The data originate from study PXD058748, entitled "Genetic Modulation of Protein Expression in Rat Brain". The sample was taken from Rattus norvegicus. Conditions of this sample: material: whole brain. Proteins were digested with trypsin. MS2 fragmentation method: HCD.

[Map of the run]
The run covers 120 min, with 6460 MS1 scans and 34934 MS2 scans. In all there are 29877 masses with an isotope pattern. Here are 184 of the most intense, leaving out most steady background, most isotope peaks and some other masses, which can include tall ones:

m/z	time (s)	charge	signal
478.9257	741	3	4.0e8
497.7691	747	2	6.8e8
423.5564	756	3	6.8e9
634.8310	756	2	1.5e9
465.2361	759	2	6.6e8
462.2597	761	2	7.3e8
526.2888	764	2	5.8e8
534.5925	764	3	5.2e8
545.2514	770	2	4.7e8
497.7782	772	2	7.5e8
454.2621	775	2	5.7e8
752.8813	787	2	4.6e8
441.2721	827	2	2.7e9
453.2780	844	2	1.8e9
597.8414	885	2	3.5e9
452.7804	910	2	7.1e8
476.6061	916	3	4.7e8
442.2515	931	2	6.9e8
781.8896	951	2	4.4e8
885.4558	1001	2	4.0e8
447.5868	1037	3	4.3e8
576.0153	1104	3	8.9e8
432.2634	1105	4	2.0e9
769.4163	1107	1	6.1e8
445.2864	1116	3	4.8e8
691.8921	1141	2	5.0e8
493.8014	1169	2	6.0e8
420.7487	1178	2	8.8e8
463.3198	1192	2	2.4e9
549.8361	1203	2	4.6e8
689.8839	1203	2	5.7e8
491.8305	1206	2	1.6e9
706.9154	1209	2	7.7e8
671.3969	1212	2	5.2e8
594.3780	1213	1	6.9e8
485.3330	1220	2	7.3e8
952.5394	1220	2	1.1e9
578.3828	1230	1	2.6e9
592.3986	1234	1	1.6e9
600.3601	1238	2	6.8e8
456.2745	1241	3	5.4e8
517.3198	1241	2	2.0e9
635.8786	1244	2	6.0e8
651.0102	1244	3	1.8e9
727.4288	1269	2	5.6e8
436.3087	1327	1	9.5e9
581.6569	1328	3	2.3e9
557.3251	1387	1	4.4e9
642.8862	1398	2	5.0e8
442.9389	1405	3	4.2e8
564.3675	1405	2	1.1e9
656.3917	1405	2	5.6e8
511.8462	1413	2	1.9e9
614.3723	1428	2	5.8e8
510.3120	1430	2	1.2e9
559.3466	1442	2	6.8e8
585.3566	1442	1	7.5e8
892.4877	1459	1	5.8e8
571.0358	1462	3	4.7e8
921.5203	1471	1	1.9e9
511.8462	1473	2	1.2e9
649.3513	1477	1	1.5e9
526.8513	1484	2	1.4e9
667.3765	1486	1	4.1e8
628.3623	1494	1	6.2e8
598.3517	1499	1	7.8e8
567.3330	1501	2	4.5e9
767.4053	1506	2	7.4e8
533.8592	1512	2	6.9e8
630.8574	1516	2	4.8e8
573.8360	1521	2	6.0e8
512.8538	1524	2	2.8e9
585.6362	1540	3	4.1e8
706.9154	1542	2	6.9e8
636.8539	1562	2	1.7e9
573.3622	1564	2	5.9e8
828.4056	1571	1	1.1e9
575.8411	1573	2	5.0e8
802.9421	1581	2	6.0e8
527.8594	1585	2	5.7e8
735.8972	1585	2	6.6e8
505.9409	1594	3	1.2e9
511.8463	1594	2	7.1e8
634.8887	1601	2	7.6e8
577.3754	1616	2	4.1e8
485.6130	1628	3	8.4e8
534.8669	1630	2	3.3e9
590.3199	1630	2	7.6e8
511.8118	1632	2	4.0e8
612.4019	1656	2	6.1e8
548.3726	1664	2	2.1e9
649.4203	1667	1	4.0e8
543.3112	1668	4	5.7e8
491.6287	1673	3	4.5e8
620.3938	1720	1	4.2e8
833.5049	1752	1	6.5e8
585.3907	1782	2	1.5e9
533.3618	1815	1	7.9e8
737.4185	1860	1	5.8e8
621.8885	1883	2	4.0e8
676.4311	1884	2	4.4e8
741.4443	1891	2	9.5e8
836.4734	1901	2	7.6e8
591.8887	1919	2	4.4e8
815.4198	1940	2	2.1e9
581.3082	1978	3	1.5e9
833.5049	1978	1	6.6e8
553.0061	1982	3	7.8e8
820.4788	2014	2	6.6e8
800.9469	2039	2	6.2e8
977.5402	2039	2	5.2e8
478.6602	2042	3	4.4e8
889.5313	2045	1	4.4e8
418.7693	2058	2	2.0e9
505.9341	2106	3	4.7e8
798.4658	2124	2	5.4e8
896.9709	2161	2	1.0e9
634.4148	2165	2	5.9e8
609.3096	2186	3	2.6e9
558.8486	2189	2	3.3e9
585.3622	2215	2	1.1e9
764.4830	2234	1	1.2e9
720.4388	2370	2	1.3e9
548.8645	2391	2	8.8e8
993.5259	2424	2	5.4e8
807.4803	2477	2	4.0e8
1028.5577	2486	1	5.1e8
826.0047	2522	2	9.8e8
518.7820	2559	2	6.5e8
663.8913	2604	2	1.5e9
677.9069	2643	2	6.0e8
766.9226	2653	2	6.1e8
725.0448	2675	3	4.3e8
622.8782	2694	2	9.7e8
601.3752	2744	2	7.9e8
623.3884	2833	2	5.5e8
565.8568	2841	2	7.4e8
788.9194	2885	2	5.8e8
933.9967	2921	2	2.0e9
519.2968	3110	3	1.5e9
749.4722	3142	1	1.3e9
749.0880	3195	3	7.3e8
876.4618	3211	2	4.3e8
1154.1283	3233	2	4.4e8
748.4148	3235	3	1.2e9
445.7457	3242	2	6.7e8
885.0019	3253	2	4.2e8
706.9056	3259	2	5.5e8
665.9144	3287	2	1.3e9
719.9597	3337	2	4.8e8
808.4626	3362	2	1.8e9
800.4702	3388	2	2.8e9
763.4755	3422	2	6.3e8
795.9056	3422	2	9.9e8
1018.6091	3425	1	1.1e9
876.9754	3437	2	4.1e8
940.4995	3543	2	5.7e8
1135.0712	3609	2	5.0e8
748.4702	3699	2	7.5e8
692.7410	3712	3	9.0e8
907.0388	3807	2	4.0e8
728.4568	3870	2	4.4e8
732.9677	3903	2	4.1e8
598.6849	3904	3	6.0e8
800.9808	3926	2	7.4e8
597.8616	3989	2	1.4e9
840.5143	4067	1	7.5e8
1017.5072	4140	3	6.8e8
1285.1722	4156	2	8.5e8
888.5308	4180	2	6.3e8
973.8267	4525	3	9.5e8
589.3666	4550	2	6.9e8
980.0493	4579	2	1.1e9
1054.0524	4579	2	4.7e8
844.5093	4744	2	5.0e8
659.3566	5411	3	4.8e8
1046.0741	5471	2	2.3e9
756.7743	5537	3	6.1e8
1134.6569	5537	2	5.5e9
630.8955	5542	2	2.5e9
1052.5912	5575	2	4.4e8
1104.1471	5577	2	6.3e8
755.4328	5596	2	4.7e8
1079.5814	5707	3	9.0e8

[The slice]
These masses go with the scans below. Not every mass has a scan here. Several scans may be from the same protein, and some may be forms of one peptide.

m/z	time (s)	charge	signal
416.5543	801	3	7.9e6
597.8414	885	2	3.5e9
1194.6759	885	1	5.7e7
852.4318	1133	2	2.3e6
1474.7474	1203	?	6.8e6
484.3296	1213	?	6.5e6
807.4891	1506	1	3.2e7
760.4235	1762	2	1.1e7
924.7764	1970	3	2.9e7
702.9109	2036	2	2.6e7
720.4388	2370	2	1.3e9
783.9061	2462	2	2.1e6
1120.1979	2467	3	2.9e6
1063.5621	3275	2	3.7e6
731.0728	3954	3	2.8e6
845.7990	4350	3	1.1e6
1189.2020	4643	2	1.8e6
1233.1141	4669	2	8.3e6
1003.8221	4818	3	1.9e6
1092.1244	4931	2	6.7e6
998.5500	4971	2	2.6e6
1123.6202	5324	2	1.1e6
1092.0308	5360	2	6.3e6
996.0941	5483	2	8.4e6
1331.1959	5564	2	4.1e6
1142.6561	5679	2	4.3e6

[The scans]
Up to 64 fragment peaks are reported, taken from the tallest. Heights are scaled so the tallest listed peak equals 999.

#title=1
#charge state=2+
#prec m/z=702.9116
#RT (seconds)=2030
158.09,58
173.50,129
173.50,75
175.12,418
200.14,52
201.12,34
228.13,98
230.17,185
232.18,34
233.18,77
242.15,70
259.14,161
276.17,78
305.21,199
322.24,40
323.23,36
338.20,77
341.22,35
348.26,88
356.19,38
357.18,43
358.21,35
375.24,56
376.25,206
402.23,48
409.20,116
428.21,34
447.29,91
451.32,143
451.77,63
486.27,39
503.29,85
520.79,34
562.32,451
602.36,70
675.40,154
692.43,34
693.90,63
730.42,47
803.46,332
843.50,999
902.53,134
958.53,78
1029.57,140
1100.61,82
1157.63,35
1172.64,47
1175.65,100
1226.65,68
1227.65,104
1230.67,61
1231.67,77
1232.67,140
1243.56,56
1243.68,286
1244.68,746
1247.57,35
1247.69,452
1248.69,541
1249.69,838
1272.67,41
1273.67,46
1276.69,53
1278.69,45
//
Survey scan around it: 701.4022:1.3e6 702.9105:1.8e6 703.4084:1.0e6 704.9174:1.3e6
Assignments:
- 175.12: y1
- 276.17: y2
- 375.24: y3
- 503.29: y4
- 602.36: y5
- 730.42: y6
- 843.50: y7
- 958.53: y8
- 1029.57: y9
- 376.25: b1
- 447.29: b2
- 562.32: b3
- 675.40: b4
- 803.46: b5
- 902.53: b6
- 158.09: y1-NH3
- 259.14: y2-NH3
- 358.21: y3-NH3
- 486.27: y4-NH3
- 348.26: a1
- 693.90: precursor-H2O^2
- 200.14: int. QV-CO
- 201.12: int. VT
- 228.13: int. QV
- 242.15: int. LQ
- 341.22: int. LQV
- 356.19: int. QVQ
- 357.18: int. DLQ
- 428.21: int. ADLQ
- 305.21: tag ion
Top candidate: [+304.2071]-AADLQVQVTR
Est. probability: 99%
Source protein: Branched-chain-amino-acid aminotransferase, mitochondrial (Bcat2, O35854)

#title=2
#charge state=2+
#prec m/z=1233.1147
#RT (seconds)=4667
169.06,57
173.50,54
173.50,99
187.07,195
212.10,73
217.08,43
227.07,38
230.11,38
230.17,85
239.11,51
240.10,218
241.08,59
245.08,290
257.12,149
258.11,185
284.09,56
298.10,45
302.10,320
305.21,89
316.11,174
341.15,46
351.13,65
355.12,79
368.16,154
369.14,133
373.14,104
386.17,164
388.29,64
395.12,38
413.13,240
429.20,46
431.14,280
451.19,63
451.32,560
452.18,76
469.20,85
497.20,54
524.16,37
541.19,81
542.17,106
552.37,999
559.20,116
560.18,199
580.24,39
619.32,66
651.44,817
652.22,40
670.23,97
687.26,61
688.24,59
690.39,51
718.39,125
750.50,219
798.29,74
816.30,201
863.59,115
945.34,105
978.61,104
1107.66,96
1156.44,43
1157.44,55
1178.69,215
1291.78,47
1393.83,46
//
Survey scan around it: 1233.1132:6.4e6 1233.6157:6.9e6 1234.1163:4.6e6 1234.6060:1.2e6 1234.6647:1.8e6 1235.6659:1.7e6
Assignments:
- 451.32: y1
- 552.37: y2
- 651.44: y3
- 750.50: y4
- 863.59: y5
- 978.61: y6
- 1107.66: y7
- 1178.69: y8
- 1291.78: y9
- 187.07: b2
- 316.11: b3
- 431.14: b4
- 560.18: b5
- 688.24: b6
- 816.30: b7
- 945.34: b8
- 169.06: b2-H2O
- 298.10: b3-H2O
- 413.13: b4-H2O
- 542.17: b5-H2O
- 670.23: b6-H2O
- 798.29: b7-H2O
- 1156.44: b10-H2O
- 212.10: int. QT-H2O
- 217.08: int. ED-CO
- 227.07: int. ED-H2O
- 230.11: int. QT
- 240.10: int. EQ-H2O
- 245.08: int. ED
- 257.12: int. QQ
- 258.11: int. EQ
- 284.09: int. GED-H2O
- 302.10: int. GED
- 355.12: int. DEQ-H2O
- 368.16: int. EQQ-H2O
- 373.14: int. DEQ
- 386.17: int. EQQ
- 429.20: int. IAED
- 305.21: tag ion
- 1157.44: b10-H2O 13C
Top candidate: [+42.0106]-SGEDEQQEQTIAEDLVVTK[+304.2071]
Est. probability: 99%
Source protein: Proliferation-associated protein 2G4 (Pa2g4, Q6AYD3)

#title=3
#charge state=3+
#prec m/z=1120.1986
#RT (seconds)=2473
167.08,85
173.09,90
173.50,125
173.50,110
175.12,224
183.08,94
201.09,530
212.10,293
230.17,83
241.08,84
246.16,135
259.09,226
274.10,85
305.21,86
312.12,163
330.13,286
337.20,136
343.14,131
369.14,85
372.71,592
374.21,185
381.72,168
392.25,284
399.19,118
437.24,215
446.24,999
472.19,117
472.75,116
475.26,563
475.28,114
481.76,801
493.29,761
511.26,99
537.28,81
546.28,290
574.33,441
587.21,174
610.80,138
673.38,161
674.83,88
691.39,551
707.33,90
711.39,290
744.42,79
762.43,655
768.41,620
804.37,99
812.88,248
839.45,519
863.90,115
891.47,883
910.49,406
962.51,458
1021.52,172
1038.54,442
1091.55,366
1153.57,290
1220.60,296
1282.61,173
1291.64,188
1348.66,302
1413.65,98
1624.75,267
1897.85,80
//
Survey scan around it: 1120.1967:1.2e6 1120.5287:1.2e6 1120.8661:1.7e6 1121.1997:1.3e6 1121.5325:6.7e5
Assignments:
- 175.12: y1
- 246.16: y2
- 374.21: y3
- 475.26: y4
- 574.33: y5
- 711.39: y6
- 768.41: y7
- 839.45: y8
- 910.49: y9
- 1038.54: y10
- 1153.57: y11
- 1282.61: y12
- 1413.65: y13
- 707.33: y13^2
- 1624.75: y15
- 812.88: y15^2
- 1897.85: y18
- 392.25: b1
- 493.29: b2
- 691.39: b4
- 762.43: b5
- 891.47: b6
- 962.51: b7
- 1091.55: b8
- 1220.60: b9
- 1291.64: b10
- 1348.66: b11
- 1021.52: y10-NH3
- 511.26: y10-NH3^2
- 804.37: y15-NH3^2
- 475.28: b2-H2O
- 673.38: b4-H2O
- 744.42: b5-H2O
- 173.09: int. TA
- 183.08: int. AE-H2O
- 201.09: int. AE
- 212.10: int. PN
- 241.08: int. EE-H2O
- 259.09: int. EE
- 274.10: int. GDT
- 312.12: int. EAE-H2O
- 330.13: int. EAE
- 343.14: int. PNM
- 399.19: int. PTAE
- 472.19: int. PNME
- 587.21: int. PNMED
- 305.21: tag ion
Top candidate: [+304.2071]-STPTAEAEEAGIGDTPNMEDQAAGHVTQAR
Est. probability: 99%
Source protein: a variant or close relative of Microtubule-associated protein tau (Mapt, P19332)

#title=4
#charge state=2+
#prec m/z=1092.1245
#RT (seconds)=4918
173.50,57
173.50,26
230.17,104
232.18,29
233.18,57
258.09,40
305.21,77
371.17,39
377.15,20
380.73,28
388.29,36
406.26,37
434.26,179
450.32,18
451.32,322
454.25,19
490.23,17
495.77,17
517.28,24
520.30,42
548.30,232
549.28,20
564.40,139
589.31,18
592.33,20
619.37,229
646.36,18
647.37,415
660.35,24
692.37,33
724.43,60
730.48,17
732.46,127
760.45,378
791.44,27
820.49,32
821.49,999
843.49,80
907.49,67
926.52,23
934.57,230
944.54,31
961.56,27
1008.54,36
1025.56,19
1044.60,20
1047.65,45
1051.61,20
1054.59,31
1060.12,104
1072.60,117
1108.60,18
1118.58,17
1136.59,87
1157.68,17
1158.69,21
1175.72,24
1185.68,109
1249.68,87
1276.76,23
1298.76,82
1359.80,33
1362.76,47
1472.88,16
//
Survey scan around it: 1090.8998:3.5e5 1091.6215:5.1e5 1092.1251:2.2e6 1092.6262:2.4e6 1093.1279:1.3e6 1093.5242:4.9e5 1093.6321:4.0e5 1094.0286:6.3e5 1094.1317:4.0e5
Assignments:
- 451.32: y1
- 564.40: y2
- 724.43: y3
- 821.49: y4
- 934.57: y5
- 1047.65: y6
- 1175.72: y7
- 1276.76: y8
- 434.26: b1
- 548.30: b2
- 647.37: b3
- 760.45: b4
- 907.49: b5
- 1008.54: b6
- 1136.59: b7
- 1249.68: b8
- 1362.76: b9
- 1158.69: y7-NH3
- 1359.80: y9-CH4SO
- 1472.88: y10-CH4SO
- 843.49: b5-CH4SO
- 944.54: b6-CH4SO
- 1072.60: b7-CH4SO
- 1118.58: b7-H2O
- 1185.68: b8-CH4SO
- 1298.76: b9-CH4SO
- 406.26: a1
- 520.30: a2
- 619.37: a3
- 732.46: a4
- 1108.60: a7
- 1060.12: precursor-CH4SO^2
- 258.09: int. PC[+57.0215]
- 371.17: int. LPC[+57.0215]
- 377.15: int. M[+15.9949]TQ
- 490.23: int. IM[+15.9949]TQ
- 305.21: tag ion
Top candidate: [+304.2071]-ENVIM[+15.9949]TQILPC[+57.0215]IK[+304.2071]
Est. probability: 99%
Source protein: Protein phosphatase 2 scaffold subunit A alpha (Ppp2r1a, A0ABK0M661)

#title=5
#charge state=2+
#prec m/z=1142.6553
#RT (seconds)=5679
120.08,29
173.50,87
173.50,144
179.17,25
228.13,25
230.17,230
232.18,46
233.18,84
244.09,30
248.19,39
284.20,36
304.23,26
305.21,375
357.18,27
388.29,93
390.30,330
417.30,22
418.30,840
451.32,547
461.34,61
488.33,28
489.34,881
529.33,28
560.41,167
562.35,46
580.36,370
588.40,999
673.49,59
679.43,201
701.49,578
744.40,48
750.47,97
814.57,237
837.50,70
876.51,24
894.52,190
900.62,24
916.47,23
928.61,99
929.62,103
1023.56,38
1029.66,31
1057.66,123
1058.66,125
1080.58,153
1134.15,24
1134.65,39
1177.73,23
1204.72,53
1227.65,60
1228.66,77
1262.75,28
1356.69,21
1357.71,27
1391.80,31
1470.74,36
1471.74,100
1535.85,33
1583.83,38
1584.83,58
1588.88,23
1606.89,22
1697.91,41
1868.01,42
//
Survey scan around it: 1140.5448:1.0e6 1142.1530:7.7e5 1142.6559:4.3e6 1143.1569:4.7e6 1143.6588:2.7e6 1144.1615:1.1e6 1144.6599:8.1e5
Assignments:
- 451.32: y1
- 580.36: y2
- 679.43: y3
- 750.47: y4
- 837.50: y5
- 894.52: y6
- 1023.56: y7
- 1080.58: y8
- 1227.65: y9
- 1356.69: y10
- 1470.74: y11
- 1583.83: y12
- 418.30: b1
- 489.34: b2
- 588.40: b3
- 701.49: b4
- 814.57: b5
- 928.61: b6
- 1057.66: b7
- 1204.72: b8
- 562.35: y2-H2O
- 876.51: y6-H2O
- 390.30: a1
- 461.34: a2
- 560.41: a3
- 673.49: a4
- 900.62: a6
- 1029.66: a7
- 228.13: int. LN
- 244.09: int. NE
- 284.20: int. AVI
- 357.18: int. LNE
- 120.08: F immonium
- 305.21: tag ion
- 929.62: b6 13C
- 1058.66: b7 13C
- 1228.66: y9 13C
- 1357.71: y10 13C
- 1584.83: y12 13C
Top candidate: [+304.2071]-IAVILNEFGEGSAVEK[+304.2071]
Est. probability: 99%
Source protein: Zinc-regulated GTPase metalloprotein activator 1 (Zng1, Q99MB4)

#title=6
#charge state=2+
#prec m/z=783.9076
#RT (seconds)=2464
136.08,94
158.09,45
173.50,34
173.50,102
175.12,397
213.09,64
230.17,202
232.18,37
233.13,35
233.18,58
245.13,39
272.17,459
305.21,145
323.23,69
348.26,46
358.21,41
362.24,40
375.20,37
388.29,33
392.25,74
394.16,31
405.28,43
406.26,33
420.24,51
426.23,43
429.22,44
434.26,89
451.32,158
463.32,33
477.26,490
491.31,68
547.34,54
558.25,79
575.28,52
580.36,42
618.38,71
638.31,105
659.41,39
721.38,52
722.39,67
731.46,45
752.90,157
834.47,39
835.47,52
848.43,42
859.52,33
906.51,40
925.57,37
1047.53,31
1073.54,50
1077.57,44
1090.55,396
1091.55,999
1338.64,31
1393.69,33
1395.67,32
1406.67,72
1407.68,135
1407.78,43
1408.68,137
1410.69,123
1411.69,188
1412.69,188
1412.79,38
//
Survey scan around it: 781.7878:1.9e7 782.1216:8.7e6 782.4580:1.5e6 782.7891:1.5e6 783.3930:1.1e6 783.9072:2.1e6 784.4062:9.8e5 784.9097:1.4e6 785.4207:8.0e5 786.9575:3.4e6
Assignments:
- 175.12: y1
- 575.28: y5
- 1090.55: y10
- 362.24: b1
- 477.26: b2
- 721.38: b4
- 834.47: b5
- 158.09: y1-NH3
- 558.25: y5-NH3
- 358.21: int. PFL
- 305.21: tag ion
Top candidate: [+304.2071]-GDPFLASPTSDR
Est. probability: 99%
Source protein: Voltage-gated inwardly rectifying potassium channel KCNH2 (Kcnh2, O08962)

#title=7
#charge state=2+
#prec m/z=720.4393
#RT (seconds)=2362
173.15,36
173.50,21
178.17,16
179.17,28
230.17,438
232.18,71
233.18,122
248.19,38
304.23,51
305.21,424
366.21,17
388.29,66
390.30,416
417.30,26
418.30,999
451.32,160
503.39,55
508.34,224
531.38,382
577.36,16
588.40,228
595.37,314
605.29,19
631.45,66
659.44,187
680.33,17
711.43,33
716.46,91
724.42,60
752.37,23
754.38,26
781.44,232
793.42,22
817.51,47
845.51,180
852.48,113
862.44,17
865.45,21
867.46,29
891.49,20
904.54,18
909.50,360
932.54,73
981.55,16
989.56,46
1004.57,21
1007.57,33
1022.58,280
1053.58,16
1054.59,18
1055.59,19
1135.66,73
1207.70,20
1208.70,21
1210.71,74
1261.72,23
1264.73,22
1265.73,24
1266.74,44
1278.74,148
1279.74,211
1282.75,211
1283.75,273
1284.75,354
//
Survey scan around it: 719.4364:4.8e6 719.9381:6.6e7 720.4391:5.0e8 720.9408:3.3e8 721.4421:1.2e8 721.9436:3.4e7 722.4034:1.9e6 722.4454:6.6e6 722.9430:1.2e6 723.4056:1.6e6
Assignments:
- 451.32: y1
- 508.34: y2
- 595.37: y3
- 781.44: y5
- 909.50: y6
- 1022.58: y7
- 418.30: b1
- 531.38: b2
- 659.44: b3
- 845.51: b5
- 932.54: b6
- 989.56: b7
- 577.36: y3-H2O
- 891.49: y6-H2O
- 1004.57: y7-H2O
- 390.30: a1
- 503.39: a2
- 631.45: a3
- 817.51: a5
- 904.54: a6
- 711.43: precursor-H2O^2
- 305.21: tag ion
Top candidate: [+304.2071]-ILQDASGK[+304.2071]
Est. probability: 75%
Source protein: Protection of telomeres protein 1 (Pot1b, A0ABK0L0J0), if the peptide is right

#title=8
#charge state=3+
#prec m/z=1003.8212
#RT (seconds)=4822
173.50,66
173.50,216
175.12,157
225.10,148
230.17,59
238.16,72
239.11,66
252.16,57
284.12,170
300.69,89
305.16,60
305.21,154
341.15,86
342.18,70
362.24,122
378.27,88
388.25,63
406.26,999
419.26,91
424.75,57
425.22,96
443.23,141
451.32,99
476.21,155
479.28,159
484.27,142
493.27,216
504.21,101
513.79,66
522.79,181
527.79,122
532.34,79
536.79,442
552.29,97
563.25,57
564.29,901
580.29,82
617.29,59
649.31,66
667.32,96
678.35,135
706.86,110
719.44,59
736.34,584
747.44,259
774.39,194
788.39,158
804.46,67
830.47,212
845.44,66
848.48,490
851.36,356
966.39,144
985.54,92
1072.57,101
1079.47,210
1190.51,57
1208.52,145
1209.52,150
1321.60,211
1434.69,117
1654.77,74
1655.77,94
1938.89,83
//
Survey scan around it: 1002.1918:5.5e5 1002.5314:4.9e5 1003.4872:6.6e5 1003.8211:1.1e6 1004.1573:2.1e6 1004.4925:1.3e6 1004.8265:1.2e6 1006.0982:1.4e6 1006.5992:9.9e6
Assignments:
- 175.12: y1
- 564.29: y5
- 736.34: y7
- 851.36: y8
- 966.39: y9
- 1079.47: y10
- 1208.52: y11
- 1321.60: y12
- 1434.69: y13
- 1654.77: y15
- 406.26: b1
- 747.44: b4
- 848.48: b5
- 985.54: b6
- 493.27: b6^2
- 1072.57: b7
- 536.79: b7^2
- 678.35: b10^2
- 706.86: b11^2
- 788.39: b12^2
- 305.16: y2-NH3
- 1190.51: y11-H2O
- 830.47: b5-H2O
- 484.27: b6-H2O^2
- 527.79: b7-H2O^2
- 378.27: a1
- 719.44: a4
- 225.10: int. HS
- 239.11: int. TH
- 284.12: int. PAD
- 341.15: int. PADG
- 342.18: int. PPF
- 443.23: int. PPFT
- 504.21: int. PADGY
- 580.29: int. PPFTH
- 617.29: int. PADGYI
- 667.32: int. PPFTHS
- 305.21: tag ion
- 1209.52: y11 13C
- 1655.77: y15 13C
Top candidate: [+304.2071]-TPPFTHSPADGYILELDDGDGGQFR
Est. probability: 99%
Source protein: Tripartite motif-containing 67 (Trim67, D3ZTX1)

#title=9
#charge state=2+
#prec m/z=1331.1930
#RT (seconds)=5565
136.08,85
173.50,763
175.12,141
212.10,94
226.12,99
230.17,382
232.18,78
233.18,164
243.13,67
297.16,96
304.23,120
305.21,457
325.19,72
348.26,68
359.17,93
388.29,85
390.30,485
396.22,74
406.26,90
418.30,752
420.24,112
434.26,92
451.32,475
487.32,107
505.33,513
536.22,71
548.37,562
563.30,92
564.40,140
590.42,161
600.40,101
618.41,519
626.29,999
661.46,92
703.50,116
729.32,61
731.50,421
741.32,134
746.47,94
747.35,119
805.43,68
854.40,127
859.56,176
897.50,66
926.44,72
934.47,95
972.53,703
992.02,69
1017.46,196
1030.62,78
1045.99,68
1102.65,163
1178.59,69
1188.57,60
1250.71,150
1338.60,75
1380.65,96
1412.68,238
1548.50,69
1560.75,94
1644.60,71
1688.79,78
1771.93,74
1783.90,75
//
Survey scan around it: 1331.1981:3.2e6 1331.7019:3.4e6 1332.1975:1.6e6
Assignments:
- 175.12: y1
- 626.29: y5
- 741.32: y6
- 854.40: y7
- 1017.46: y8
- 1412.68: y12
- 1688.79: y14
- 418.30: b1
- 505.33: b2
- 618.41: b3
- 731.50: b4
- 859.56: b5
- 1102.65: b7
- 359.17: y3-NH3
- 487.32: b2-H2O
- 600.40: b3-H2O
- 390.30: a1
- 590.42: a3
- 703.50: a4
- 226.12: int. PQ
- 297.16: int. PQA
- 396.22: int. PQAV
- 136.08: Y immonium
- 305.21: tag ion
Top candidate: [+304.2071]-ISLLQNEFPQAVYIDSYNSR
Est. probability: 99%
Source protein: NADH dehydrogenase [ubiquinone] 1 alpha subcomplex assembly factor 3 (Ndufaf3, O08776)

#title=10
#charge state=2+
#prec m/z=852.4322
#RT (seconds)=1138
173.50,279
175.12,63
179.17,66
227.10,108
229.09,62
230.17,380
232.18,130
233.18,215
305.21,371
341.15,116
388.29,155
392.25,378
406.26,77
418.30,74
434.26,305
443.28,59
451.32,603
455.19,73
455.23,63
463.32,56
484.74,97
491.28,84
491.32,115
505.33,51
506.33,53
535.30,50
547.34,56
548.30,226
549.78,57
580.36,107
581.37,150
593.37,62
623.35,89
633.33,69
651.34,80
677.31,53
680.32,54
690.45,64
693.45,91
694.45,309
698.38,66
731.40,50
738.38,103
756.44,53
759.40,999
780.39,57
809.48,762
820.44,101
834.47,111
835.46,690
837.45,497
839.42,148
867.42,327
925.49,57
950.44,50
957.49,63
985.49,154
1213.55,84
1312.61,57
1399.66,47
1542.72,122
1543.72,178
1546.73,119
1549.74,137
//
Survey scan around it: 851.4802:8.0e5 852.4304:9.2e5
Assignments:
- 451.32: y1
- 580.36: y2
- 837.45: y4
- 1213.55: y7
- 1312.61: y8
- 392.25: b1
- 491.32: b2
- 651.34: b3
- 738.38: b4
- 867.42: b5
- 633.33: b3-H2O
- 463.32: a2
- 623.35: a3
- 839.42: a5
- 305.21: tag ion
Top candidate: [+304.2071]-SVC[+57.0215]SEPC[+57.0215]EK[+304.2071]
Est. probability: 99%
Source protein: Metabotropic glutamate receptor 5 (Grm5, P31424)

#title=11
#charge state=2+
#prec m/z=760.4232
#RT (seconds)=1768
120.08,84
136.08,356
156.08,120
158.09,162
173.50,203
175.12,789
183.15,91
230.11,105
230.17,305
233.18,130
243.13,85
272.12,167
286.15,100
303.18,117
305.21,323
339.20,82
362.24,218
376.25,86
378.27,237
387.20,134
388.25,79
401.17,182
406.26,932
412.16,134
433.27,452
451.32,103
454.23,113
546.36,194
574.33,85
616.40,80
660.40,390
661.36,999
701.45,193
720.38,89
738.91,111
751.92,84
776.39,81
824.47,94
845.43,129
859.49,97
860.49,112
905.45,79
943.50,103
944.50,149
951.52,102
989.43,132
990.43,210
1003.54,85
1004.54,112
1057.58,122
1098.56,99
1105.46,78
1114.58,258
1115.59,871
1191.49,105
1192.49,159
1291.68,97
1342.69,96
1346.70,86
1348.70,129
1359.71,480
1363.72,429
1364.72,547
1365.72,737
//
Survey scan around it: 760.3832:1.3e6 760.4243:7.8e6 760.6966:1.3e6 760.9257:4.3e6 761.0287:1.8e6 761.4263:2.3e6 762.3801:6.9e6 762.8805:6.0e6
Assignments:
- 175.12: y1
- 303.18: y2
- 574.33: y5
- 661.36: y6
- 776.39: y7
- 1114.58: y10
- 406.26: b1
- 616.40: b3
- 859.49: b5
- 1003.54: b7
- 158.09: y1-NH3
- 286.15: y2-NH3
- 387.20: y3-NH3
- 378.27: a1
- 339.20: int. PLQ
- 454.23: int. PLQD
- 305.21: tag ion
Top candidate: [+304.2071]-TPLQDSGITQR
Est. probability: 99%
Source protein: tRNA N6-adenosine threonylcarbamoyltransferase (Osgep, Q9WVS2)
Another precursor seems to contribute: [+304.2071]-QLNYQHSDGSYSTFGDR, 3+, precursor 760.36. Ions: b2 546.36, b3 660.40, b5 951.52, y9 989.43, y11 1191.49

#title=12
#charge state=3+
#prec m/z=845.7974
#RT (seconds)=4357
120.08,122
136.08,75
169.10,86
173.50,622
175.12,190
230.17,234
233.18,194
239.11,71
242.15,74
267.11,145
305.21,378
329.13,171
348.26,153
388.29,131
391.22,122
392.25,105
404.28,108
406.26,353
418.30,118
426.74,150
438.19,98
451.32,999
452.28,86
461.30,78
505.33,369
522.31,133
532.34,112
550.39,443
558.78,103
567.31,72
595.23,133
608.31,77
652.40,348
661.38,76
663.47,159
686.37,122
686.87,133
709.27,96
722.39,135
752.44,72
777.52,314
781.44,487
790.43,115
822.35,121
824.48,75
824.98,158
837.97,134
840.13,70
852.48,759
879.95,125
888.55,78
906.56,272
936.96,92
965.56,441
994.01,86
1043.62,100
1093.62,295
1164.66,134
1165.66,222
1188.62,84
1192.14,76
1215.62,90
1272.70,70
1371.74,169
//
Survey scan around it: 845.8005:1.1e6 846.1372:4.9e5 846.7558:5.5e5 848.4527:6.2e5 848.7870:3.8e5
Assignments:
- 451.32: y1
- 550.39: y2
- 663.47: y3
- 777.52: y4
- 906.56: y5
- 1043.62: y6
- 522.31: y6^2
- 1371.74: y9
- 686.37: y9^2
- 406.26: b1
- 505.33: b2
- 652.40: b3
- 781.44: b4
- 852.48: b5
- 965.56: b6
- 1093.62: b7
- 1164.66: b8
- 879.95: b13^2
- 936.96: b14^2
- 888.55: y5-H2O
- 824.48: a5
- 840.13: precursor-NH3^3
- 169.10: int. AP
- 239.11: int. HE-CO
- 242.15: int. LQ
- 267.11: int. HE
- 329.13: int. PAC[+57.0215]
- 595.23: int. PAC[+57.0215]HE
- 709.27: int. PAC[+57.0215]HEN
- 120.08: F immonium
- 305.21: tag ion
- 686.87: y9^2 13C
Top candidate: [+304.2071]-TVFEALQAPAC[+57.0215]HENLVK[+304.2071]
Est. probability: 99%
Source protein: AP-2 complex subunit alpha-2 (Ap2a2, P18484)

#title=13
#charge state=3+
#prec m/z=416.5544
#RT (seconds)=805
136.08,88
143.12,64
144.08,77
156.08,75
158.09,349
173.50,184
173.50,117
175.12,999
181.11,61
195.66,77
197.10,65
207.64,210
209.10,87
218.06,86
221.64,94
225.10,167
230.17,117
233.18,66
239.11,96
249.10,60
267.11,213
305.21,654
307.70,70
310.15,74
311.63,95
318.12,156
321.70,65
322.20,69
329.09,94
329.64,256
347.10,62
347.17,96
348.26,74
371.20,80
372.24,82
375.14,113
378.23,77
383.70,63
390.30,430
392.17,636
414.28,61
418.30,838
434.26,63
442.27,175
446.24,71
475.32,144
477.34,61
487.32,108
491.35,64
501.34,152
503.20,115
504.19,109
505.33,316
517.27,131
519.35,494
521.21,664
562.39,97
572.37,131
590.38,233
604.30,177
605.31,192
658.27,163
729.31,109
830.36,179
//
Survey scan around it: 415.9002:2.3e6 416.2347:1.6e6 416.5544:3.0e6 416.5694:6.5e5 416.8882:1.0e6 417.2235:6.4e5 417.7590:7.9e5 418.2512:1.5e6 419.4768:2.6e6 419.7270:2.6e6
Assignments:
- 175.12: y1
- 392.17: y3
- 521.21: y4
- 658.27: y5
- 329.64: y5^2
- 729.31: y6
- 830.36: y7
- 418.30: b1
- 519.35: b2
- 590.38: b3
- 158.09: y1-NH3
- 318.12: y2-NH3
- 375.14: y3-NH3
- 503.20: y4-H2O
- 504.19: y4-NH3
- 501.34: b2-H2O
- 572.37: b3-H2O
- 390.30: a1
- 491.35: a2
- 562.39: a3
- 181.11: int. AH-CO
- 209.10: int. AH
- 218.06: int. GC[+57.0215]
- 239.11: int. HE-CO
- 249.10: int. HE-H2O
- 267.11: int. HE
- 310.15: int. TAH
- 329.09: int. EGC[+57.0215]-H2O
- 347.10: int. EGC[+57.0215]
- 305.21: tag ion
Top candidate: [+304.2071]-LTAHEGC[+57.0215]R
Est. probability: 99%
Source protein: Lethal(2) giant larvae protein homolog 1 (Llgl1, Q8K4K5)

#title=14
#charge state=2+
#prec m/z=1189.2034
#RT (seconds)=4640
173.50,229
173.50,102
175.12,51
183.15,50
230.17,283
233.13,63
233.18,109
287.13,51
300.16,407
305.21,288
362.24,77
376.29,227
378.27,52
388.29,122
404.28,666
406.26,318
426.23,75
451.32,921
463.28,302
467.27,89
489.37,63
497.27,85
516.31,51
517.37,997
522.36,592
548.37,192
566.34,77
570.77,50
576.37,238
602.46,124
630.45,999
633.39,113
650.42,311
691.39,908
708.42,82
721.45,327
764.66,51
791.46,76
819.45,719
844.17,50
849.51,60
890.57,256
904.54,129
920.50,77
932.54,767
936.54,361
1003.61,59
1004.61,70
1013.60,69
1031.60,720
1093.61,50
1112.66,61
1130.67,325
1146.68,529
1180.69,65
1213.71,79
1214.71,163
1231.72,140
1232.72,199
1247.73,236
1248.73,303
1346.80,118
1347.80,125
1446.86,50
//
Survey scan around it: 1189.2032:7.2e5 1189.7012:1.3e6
Assignments:
- 451.32: y1
- 522.36: y2
- 650.42: y3
- 721.45: y4
- 849.51: y5
- 936.54: y6
- 1146.68: y8
- 1247.73: y9
- 1346.80: y10
- 406.26: b1
- 463.28: b2
- 576.37: b3
- 691.39: b4
- 819.45: b5
- 932.54: b6
- 1031.60: b7
- 1130.67: b8
- 1231.72: b9
- 633.39: y3-NH3
- 1013.60: b7-H2O
- 1112.66: b8-H2O
- 1213.71: b9-H2O
- 378.27: a1
- 548.37: a3
- 791.46: a5
- 904.54: a6
- 1003.61: a7
- 1180.69: precursor-NH3^2
- 287.13: int. SQA
- 426.23: int. PISQ
- 497.27: int. PISQA
- 305.21: tag ion
- 1004.61: a7 13C
- 1232.72: b9 13C
- 1248.73: y9 13C
- 1347.80: y10 13C
Top candidate: [+304.2071]-TGIDQLVVTPISQAQAK[+304.2071]
Est. probability: 99%
Source protein: ATP-dependent RNA helicase DHX8 (Dhx8, A6HJF0)

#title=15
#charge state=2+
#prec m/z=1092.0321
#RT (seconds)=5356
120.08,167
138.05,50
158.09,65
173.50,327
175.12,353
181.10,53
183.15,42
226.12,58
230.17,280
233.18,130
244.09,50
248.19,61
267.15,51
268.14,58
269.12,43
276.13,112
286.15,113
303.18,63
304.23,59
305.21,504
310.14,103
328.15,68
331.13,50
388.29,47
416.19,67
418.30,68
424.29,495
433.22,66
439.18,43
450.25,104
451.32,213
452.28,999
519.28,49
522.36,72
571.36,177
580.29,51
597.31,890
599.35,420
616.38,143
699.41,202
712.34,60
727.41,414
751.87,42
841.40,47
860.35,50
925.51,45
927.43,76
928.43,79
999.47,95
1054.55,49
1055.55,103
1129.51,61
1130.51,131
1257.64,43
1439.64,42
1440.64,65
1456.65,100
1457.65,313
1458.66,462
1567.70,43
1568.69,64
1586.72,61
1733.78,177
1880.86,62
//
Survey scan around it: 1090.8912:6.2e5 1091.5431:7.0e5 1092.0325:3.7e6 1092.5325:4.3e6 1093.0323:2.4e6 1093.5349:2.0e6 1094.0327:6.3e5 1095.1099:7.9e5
Assignments:
- 175.12: y1
- 303.18: y2
- 450.25: y3
- 597.31: y4
- 712.34: y5
- 927.43: y7
- 1129.51: y9
- 1456.65: y12
- 452.28: b1
- 599.35: b2
- 727.41: b3
- 925.51: b5
- 1054.55: b6
- 158.09: y1-NH3
- 286.15: y2-NH3
- 433.22: y3-NH3
- 580.29: y4-NH3
- 1567.70: y13-NH3
- 424.29: a1
- 571.36: a2
- 699.41: a3
- 226.12: int. QP
- 244.09: int. QD
- 276.13: int. FQ
- 310.14: int. PTE-H2O
- 328.15: int. PTE
- 331.13: int. SQD
- 120.08: F immonium
- 305.21: tag ion
- 928.43: y7 13C
- 1568.69: y13-NH3 13C
Top candidate: [+304.2071]-FFQPTEMASQDFFQR
Est. probability: 95%
Other possibilities: [+304.2071]-FFQPTEM[+15.9949]AAQDFFQR [5%]
Source protein: AP-2 complex subunit alpha-2 (Ap2a2, P18484)

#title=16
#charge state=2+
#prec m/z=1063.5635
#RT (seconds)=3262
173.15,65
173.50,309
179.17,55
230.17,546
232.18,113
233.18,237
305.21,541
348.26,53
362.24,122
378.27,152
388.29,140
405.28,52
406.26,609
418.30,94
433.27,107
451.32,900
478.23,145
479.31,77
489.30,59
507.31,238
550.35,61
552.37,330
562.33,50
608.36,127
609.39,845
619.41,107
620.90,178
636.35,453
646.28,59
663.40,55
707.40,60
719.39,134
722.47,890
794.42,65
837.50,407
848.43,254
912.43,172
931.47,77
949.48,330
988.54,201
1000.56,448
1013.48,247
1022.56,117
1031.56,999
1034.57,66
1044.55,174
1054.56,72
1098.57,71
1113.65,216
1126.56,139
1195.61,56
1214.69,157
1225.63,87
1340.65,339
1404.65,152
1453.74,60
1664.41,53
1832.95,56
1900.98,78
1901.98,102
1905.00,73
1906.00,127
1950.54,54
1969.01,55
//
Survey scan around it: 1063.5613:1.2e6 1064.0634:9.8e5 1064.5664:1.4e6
Assignments:
- 451.32: y1
- 552.37: y2
- 609.39: y3
- 722.47: y4
- 837.50: y5
- 1000.56: y6
- 1113.65: y7
- 1214.69: y8
- 406.26: b1
- 507.31: b2
- 636.35: b3
- 912.43: b5
- 1013.48: b6
- 1126.56: b7
- 1404.65: b9
- 489.30: b2-H2O
- 719.39: b4-CH4SO
- 848.43: b5-CH4SO
- 949.48: b6-CH4SO
- 1225.63: b8-CH4SO
- 1340.65: b9-CH4SO
- 1453.74: b10-CH4SO
- 378.27: a1
- 479.31: a2
- 608.36: a3
- 1098.57: a7
- 1031.56: precursor-CH4SO^2
- 1054.56: precursor-H2O^2
- 305.21: tag ion
Top candidate: [+304.2071]-TTEM[+15.9949]ETIYDLGTK[+304.2071]
Est. probability: 99%
Source protein: RuvB-like helicase (Ruvbl2, A0A8I6AAZ0)

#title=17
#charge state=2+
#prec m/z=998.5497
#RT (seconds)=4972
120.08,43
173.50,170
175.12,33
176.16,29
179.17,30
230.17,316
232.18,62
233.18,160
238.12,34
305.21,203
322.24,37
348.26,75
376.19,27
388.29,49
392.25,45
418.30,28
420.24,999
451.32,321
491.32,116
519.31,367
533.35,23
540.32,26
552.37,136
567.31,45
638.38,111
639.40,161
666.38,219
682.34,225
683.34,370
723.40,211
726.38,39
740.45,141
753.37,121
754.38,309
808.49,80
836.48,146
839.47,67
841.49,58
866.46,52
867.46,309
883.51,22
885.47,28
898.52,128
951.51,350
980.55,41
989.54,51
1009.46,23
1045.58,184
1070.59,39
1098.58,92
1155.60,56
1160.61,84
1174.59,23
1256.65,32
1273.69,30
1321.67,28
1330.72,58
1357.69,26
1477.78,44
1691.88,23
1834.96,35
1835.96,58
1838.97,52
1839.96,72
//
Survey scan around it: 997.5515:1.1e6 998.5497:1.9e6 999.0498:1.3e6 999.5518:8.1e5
Assignments:
- 451.32: y1
- 552.37: y2
- 639.40: y3
- 740.45: y4
- 841.49: y5
- 898.52: y6
- 1045.58: y7
- 1160.61: y8
- 1273.69: y9
- 1330.72: y10
- 1477.78: y11
- 420.24: b1
- 519.31: b2
- 666.38: b3
- 723.40: b4
- 836.48: b5
- 951.51: b6
- 1098.58: b7
- 1155.60: b8
- 1256.65: b9
- 1357.69: b10
- 392.25: a1
- 491.32: a2
- 638.38: a3
- 808.49: a5
- 1070.59: a7
- 989.54: precursor-H2O^2
- 120.08: F immonium
- 305.21: tag ion
Top candidate: [+304.2071]-DVFGLDFGTTSTK[+304.2071]
Est. probability: 99%
Source protein: Leucine zipper like post translational regulator 1 (Lztr1, A0ABZ3NNP9)

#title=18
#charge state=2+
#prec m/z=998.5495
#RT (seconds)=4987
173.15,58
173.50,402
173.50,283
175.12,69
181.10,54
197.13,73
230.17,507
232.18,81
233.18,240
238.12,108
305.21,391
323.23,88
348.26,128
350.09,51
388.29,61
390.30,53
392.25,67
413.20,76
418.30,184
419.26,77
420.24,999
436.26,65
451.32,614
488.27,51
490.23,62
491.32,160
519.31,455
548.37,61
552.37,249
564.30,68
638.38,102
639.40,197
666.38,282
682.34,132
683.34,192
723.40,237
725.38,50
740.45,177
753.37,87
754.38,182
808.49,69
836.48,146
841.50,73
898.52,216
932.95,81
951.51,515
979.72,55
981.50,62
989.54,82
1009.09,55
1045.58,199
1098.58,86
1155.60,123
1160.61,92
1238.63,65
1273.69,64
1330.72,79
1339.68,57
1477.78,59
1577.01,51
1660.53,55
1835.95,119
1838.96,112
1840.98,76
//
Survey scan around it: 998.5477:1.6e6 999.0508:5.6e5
Same precursor as scan 17 and at about the same time. The peaks in common include that scan's y4, y5, y6, y7, y8, y9, y10 and y11.
Assignments:
- 451.32: y1
- 552.37: y2
- 639.40: y3
- 740.45: y4
- 841.50: y5
- 898.52: y6
- 1045.58: y7
- 1160.61: y8
- 1273.69: y9
- 1330.72: y10
- 1477.78: y11
- 420.24: b1
- 519.31: b2
- 666.38: b3
- 723.40: b4
- 836.48: b5
- 951.51: b6
- 1098.58: b7
- 1155.60: b8
- 1238.63: b9-H2O
- 1339.68: b10-H2O
- 392.25: a1
- 491.32: a2
- 638.38: a3
- 808.49: a5
- 989.54: precursor-H2O^2
- 305.21: tag ion
Top candidate: [+304.2071]-DVFGLDFGTTSTK[+304.2071]
Est. probability: 99%
Source protein: Leucine zipper like post translational regulator 1 (Lztr1, A0ABZ3NNP9)

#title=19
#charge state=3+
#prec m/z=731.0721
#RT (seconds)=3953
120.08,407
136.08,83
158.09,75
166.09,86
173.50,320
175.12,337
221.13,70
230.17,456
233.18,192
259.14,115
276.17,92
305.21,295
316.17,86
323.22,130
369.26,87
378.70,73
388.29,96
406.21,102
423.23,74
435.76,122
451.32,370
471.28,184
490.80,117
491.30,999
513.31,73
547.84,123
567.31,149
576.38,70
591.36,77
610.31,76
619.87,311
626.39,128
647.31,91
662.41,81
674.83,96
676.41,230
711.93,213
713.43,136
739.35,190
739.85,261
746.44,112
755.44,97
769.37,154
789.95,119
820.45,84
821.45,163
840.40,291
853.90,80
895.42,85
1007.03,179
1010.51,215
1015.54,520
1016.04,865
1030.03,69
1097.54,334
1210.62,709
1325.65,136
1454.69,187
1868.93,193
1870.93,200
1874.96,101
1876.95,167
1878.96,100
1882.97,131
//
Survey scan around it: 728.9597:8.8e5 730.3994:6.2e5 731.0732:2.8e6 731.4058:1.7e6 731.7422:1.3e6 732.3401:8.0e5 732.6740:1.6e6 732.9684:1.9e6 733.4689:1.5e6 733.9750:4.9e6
Assignments:
- 175.12: y1
- 276.17: y2
- 423.23: y3
- 769.37: y6
- 840.40: y7
- 1010.51: y9
- 1097.54: y10
- 1210.62: y11
- 1325.65: y12
- 1454.69: y13
- 369.26: b1^2
- 491.30: b3^2
- 547.84: b4^2
- 591.36: b5^2
- 619.87: b6^2
- 676.41: b7^2
- 711.93: b8^2
- 755.44: b9^2
- 158.09: y1-NH3
- 259.14: y2-NH3
- 406.21: y3-NH3
- 746.44: b9-H2O^2
- 120.08: F immonium
- 305.21: tag ion
Top candidate: [+304.2071]-K[+304.2071]EDISGIASC[+57.0215]VFTR
Est. probability: 99%
Source protein: Lethal(2) giant larvae protein homolog 1 (Llgl1, Q8K4K5)

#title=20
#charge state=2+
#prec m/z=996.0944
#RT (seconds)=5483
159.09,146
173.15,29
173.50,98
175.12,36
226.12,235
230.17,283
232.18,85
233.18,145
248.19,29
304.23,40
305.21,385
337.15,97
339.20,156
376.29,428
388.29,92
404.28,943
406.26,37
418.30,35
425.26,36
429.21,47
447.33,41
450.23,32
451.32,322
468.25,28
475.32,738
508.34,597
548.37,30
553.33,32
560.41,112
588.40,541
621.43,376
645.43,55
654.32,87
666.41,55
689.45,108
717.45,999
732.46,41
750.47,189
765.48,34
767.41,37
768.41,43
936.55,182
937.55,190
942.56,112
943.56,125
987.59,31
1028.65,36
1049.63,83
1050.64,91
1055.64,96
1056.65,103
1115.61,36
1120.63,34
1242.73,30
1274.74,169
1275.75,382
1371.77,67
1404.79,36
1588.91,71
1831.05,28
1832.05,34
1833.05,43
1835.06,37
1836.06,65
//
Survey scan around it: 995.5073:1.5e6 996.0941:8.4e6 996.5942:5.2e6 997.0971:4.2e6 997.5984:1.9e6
Assignments:
- 451.32: y1
- 508.34: y2
- 621.43: y3
- 750.47: y4
- 936.55: y5
- 1049.63: y6
- 1274.74: y8
- 404.28: b1
- 475.32: b2
- 588.40: b3
- 717.45: b4
- 942.56: b6
- 1055.64: b7
- 732.46: y4-H2O
- 376.29: a1
- 447.33: a2
- 560.41: a3
- 689.45: a4
- 987.59: precursor-NH3^2
- 226.12: int. PQ
- 339.20: int. PQL
- 429.21: int. LWE
- 468.25: int. LEPQ
- 654.32: int. PQLWE
- 767.41: int. PQLWEL
- 159.09: W immonium
- 305.21: tag ion
- 937.55: y5 13C
- 943.56: b6 13C
- 1050.64: y6 13C
- 1056.65: b7 13C
Top candidate: [+304.2071]-VALEPQLWELGK[+304.2071]
Est. probability: 99%
Source protein: 1-acylglycerol-3-phosphate O-acyltransferase 7 (Lysophosphatidic acid acyltransferase, eta) (Predicted) (Lpcat4, A6HP43)

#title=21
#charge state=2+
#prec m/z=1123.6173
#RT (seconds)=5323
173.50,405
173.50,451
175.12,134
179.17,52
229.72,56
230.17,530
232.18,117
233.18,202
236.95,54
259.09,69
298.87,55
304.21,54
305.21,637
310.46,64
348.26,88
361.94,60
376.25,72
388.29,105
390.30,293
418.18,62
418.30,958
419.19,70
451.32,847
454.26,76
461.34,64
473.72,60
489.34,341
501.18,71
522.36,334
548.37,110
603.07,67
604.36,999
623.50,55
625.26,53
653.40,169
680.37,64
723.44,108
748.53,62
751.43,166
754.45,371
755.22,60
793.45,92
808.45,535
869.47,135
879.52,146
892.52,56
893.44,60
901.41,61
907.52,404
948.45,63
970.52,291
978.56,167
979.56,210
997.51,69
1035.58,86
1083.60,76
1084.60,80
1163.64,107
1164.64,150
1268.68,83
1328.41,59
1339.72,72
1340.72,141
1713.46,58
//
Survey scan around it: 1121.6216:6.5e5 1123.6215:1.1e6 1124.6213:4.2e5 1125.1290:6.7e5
Assignments:
- 451.32: y1
- 522.36: y2
- 653.40: y3
- 754.45: y4
- 869.47: y5
- 970.52: y6
- 1083.60: y7
- 1268.68: y9
- 1339.72: y10
- 418.30: b1
- 489.34: b2
- 604.36: b3
- 751.43: b4
- 808.45: b5
- 907.52: b6
- 978.56: b7
- 1035.58: b8
- 1163.64: b9
- 390.30: a1
- 461.34: a2
- 723.44: a4
- 879.52: a6
- 419.19: int. DFGV
- 305.21: tag ion
- 1084.60: y7 13C
- 1164.64: b9 13C
Top candidate: [+304.2071]-LADFGVAGQLTDTMAK[+304.2071]
Est. probability: 99%
Source protein: Serine/threonine-protein kinase 3 (Stk3, O54748)

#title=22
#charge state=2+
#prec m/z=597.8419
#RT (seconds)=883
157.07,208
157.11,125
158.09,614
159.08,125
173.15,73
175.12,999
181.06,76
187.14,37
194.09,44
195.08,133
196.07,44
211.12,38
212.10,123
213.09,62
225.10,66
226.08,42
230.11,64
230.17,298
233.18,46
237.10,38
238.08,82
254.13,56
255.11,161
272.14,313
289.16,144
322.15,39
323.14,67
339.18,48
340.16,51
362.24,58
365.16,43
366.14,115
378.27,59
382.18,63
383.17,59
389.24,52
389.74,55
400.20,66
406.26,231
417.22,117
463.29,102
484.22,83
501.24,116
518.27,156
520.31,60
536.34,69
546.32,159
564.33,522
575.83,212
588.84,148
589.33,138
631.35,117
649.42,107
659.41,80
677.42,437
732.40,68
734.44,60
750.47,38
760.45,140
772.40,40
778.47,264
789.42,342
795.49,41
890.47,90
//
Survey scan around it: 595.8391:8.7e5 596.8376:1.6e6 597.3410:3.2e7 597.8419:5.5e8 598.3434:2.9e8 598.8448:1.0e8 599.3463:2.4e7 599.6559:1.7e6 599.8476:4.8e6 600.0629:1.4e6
Assignments:
- 175.12: y1
- 289.16: y2
- 417.22: y3
- 518.27: y4
- 631.35: y5
- 732.40: y6
- 789.42: y7
- 406.26: b1
- 463.29: b2
- 564.33: b3
- 677.42: b4
- 778.47: b5
- 157.11: y1-H2O
- 158.09: y1-NH3
- 272.14: y2-NH3
- 400.20: y3-NH3
- 501.24: y4-NH3
- 772.40: y7-NH3
- 546.32: b3-H2O
- 659.41: b4-H2O
- 760.45: b5-H2O
- 378.27: a1
- 536.34: a3
- 649.42: a4
- 750.47: a5
- 588.84: precursor-H2O^2
- 589.33: precursor-NH3^2
- 159.08: int. GT
- 212.10: int. TQ-H2O
- 230.11: int. TQ
Top candidate: [+304.2071]-TGTLTQNR
Est. probability: 99%
Source protein: Sodium/potassium-transporting ATPase subunit alpha-3 (Atp1a3, P06687) (or a close relative)

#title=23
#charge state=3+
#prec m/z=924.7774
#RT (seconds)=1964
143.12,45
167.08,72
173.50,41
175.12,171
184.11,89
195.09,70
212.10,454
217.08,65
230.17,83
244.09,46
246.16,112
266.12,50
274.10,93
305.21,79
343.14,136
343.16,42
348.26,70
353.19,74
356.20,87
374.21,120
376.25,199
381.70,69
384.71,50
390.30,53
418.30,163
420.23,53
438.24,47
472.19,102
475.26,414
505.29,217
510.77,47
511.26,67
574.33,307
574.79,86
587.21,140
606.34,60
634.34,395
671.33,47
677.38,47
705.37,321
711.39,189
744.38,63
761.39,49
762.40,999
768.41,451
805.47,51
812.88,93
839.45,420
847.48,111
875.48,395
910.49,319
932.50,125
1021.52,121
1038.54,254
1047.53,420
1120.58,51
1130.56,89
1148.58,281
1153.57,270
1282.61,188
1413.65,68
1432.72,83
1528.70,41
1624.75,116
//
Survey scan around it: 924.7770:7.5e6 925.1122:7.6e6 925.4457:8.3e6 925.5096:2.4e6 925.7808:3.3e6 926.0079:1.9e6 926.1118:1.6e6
Against scan 3, the neutral mass is about 586.26 Da lighter. The peaks in common include scan 3's y8, y9, y10, y11, y12, y13, y15 and y15^2. Shifted by that mass: that scan's b7 to 376.25 (b1 here), b8 to 505.29 (b2 here), b9 to 634.34 (b3 here), b10 to 705.37 (b4 here), b11 to 762.40 (b5 here).
Assignments:
- 175.12: y1
- 246.16: y2
- 374.21: y3
- 475.26: y4
- 574.33: y5
- 711.39: y6
- 356.20: y6^2
- 768.41: y7
- 384.71: y7^2
- 839.45: y8
- 420.23: y8^2
- 910.49: y9
- 1038.54: y10
- 1153.57: y11
- 1282.61: y12
- 1413.65: y13
- 1624.75: y15
- 812.88: y15^2
- 376.25: b1
- 505.29: b2
- 634.34: b3
- 705.37: b4
- 762.40: b5
- 875.48: b6
- 932.50: b7
- 1047.53: b8
- 1148.58: b9
- 1021.52: y10-NH3
- 510.77: y10-H2O^2
- 511.26: y10-NH3^2
- 744.38: b5-H2O
- 1130.56: b9-H2O
- 348.26: a1
- 606.34: a3
- 677.38: a4
- 847.48: a6
- 1120.58: a9
- 184.11: int. PN-CO
- 195.09: int. GH
- 212.10: int. PN
- 217.08: int. DT
- 244.09: int. DQ
- 266.12: int. AGH
- 274.10: int. GDT
- 343.14: int. PNM
- 343.16: int. GIGD
- 472.19: int. PNME
- 587.21: int. PNMED
- 305.21: tag ion
Top candidate: [+304.2071]-AEEAGIGDTPNMEDQAAGHVTQAR
Est. probability: 99%
Source protein: a variant or close relative of Microtubule-associated protein tau (Mapt, P19332)

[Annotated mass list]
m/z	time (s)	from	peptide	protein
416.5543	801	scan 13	[+304.2071]-LTAHEGC[+57.0215]R	Llgl1
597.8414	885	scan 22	[+304.2071]-TGTLTQNR	Atp1a3 (or a close relative)
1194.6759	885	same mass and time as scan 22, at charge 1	[+304.2071]-TGTLTQNR	Atp1a3 (or a close relative)
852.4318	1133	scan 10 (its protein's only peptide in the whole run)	[+304.2071]-SVC[+57.0215]SEPC[+57.0215]EK[+304.2071]	Grm5 (rests on one peptide)
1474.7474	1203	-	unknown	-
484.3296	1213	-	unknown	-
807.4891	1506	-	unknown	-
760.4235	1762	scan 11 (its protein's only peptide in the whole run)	[+304.2071]-TPLQDSGITQR	Osgep (rests on one peptide)
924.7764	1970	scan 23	[+304.2071]-AEEAGIGDTPNMEDQAAGHVTQAR	a variant or close relative of Mapt
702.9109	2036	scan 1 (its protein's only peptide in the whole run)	[+304.2071]-AADLQVQVTR	Bcat2 (rests on one peptide)
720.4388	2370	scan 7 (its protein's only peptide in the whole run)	[+304.2071]-ILQDASGK[+304.2071] (uncertain)	Pot1b, if the peptide is right (rests on one peptide)
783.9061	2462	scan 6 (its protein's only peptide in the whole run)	[+304.2071]-GDPFLASPTSDR	Kcnh2 (rests on one peptide)
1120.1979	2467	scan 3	[+304.2071]-STPTAEAEEAGIGDTPNMEDQAAGHVTQAR	a variant or close relative of Mapt
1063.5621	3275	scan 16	[+304.2071]-TTEM[+15.9949]ETIYDLGTK[+304.2071]	Ruvbl2
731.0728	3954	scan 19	[+304.2071]-K[+304.2071]EDISGIASC[+57.0215]VFTR	Llgl1
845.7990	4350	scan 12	[+304.2071]-TVFEALQAPAC[+57.0215]HENLVK[+304.2071]	Ap2a2
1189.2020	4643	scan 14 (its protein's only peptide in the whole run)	[+304.2071]-TGIDQLVVTPISQAQAK[+304.2071]	Dhx8 (rests on one peptide)
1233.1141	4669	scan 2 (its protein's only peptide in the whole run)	[+42.0106]-SGEDEQQEQTIAEDLVVTK[+304.2071]	Pa2g4 (rests on one peptide)
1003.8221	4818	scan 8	[+304.2071]-TPPFTHSPADGYILELDDGDGGQFR	Trim67
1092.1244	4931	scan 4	[+304.2071]-ENVIM[+15.9949]TQILPC[+57.0215]IK[+304.2071]	Ppp2r1a
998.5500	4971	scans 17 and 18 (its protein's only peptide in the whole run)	[+304.2071]-DVFGLDFGTTSTK[+304.2071]	Lztr1 (rests on one peptide)
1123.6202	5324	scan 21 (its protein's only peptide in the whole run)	[+304.2071]-LADFGVAGQLTDTMAK[+304.2071]	Stk3 (rests on one peptide)
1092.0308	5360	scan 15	[+304.2071]-FFQPTEMASQDFFQR	Ap2a2
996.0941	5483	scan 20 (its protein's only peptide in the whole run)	[+304.2071]-VALEPQLWELGK[+304.2071]	Lpcat4 (rests on one peptide)
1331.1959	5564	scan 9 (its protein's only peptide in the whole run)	[+304.2071]-ISLLQNEFPQAVYIDSYNSR	Ndufaf3 (rests on one peptide)
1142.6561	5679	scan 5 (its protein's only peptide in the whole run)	[+304.2071]-IAVILNEFGEGSAVEK[+304.2071]	Zng1 (rests on one peptide)

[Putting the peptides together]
- Scans 3 and 23: 2 peptides of Microtubule-associated protein tau (Mapt, P19332) or of its close relatives.
- Scans 12 and 15: 2 peptides of AP-2 complex subunit alpha-2 (Ap2a2, P18484). These scans cover residues 481-497 and 825-839 of its 938 residues.
- Scans 13 and 19: 2 peptides of Lethal(2) giant larvae protein homolog 1 (Llgl1, Q8K4K5). These scans cover residues 848-855 and 905-918 of its 1036 residues.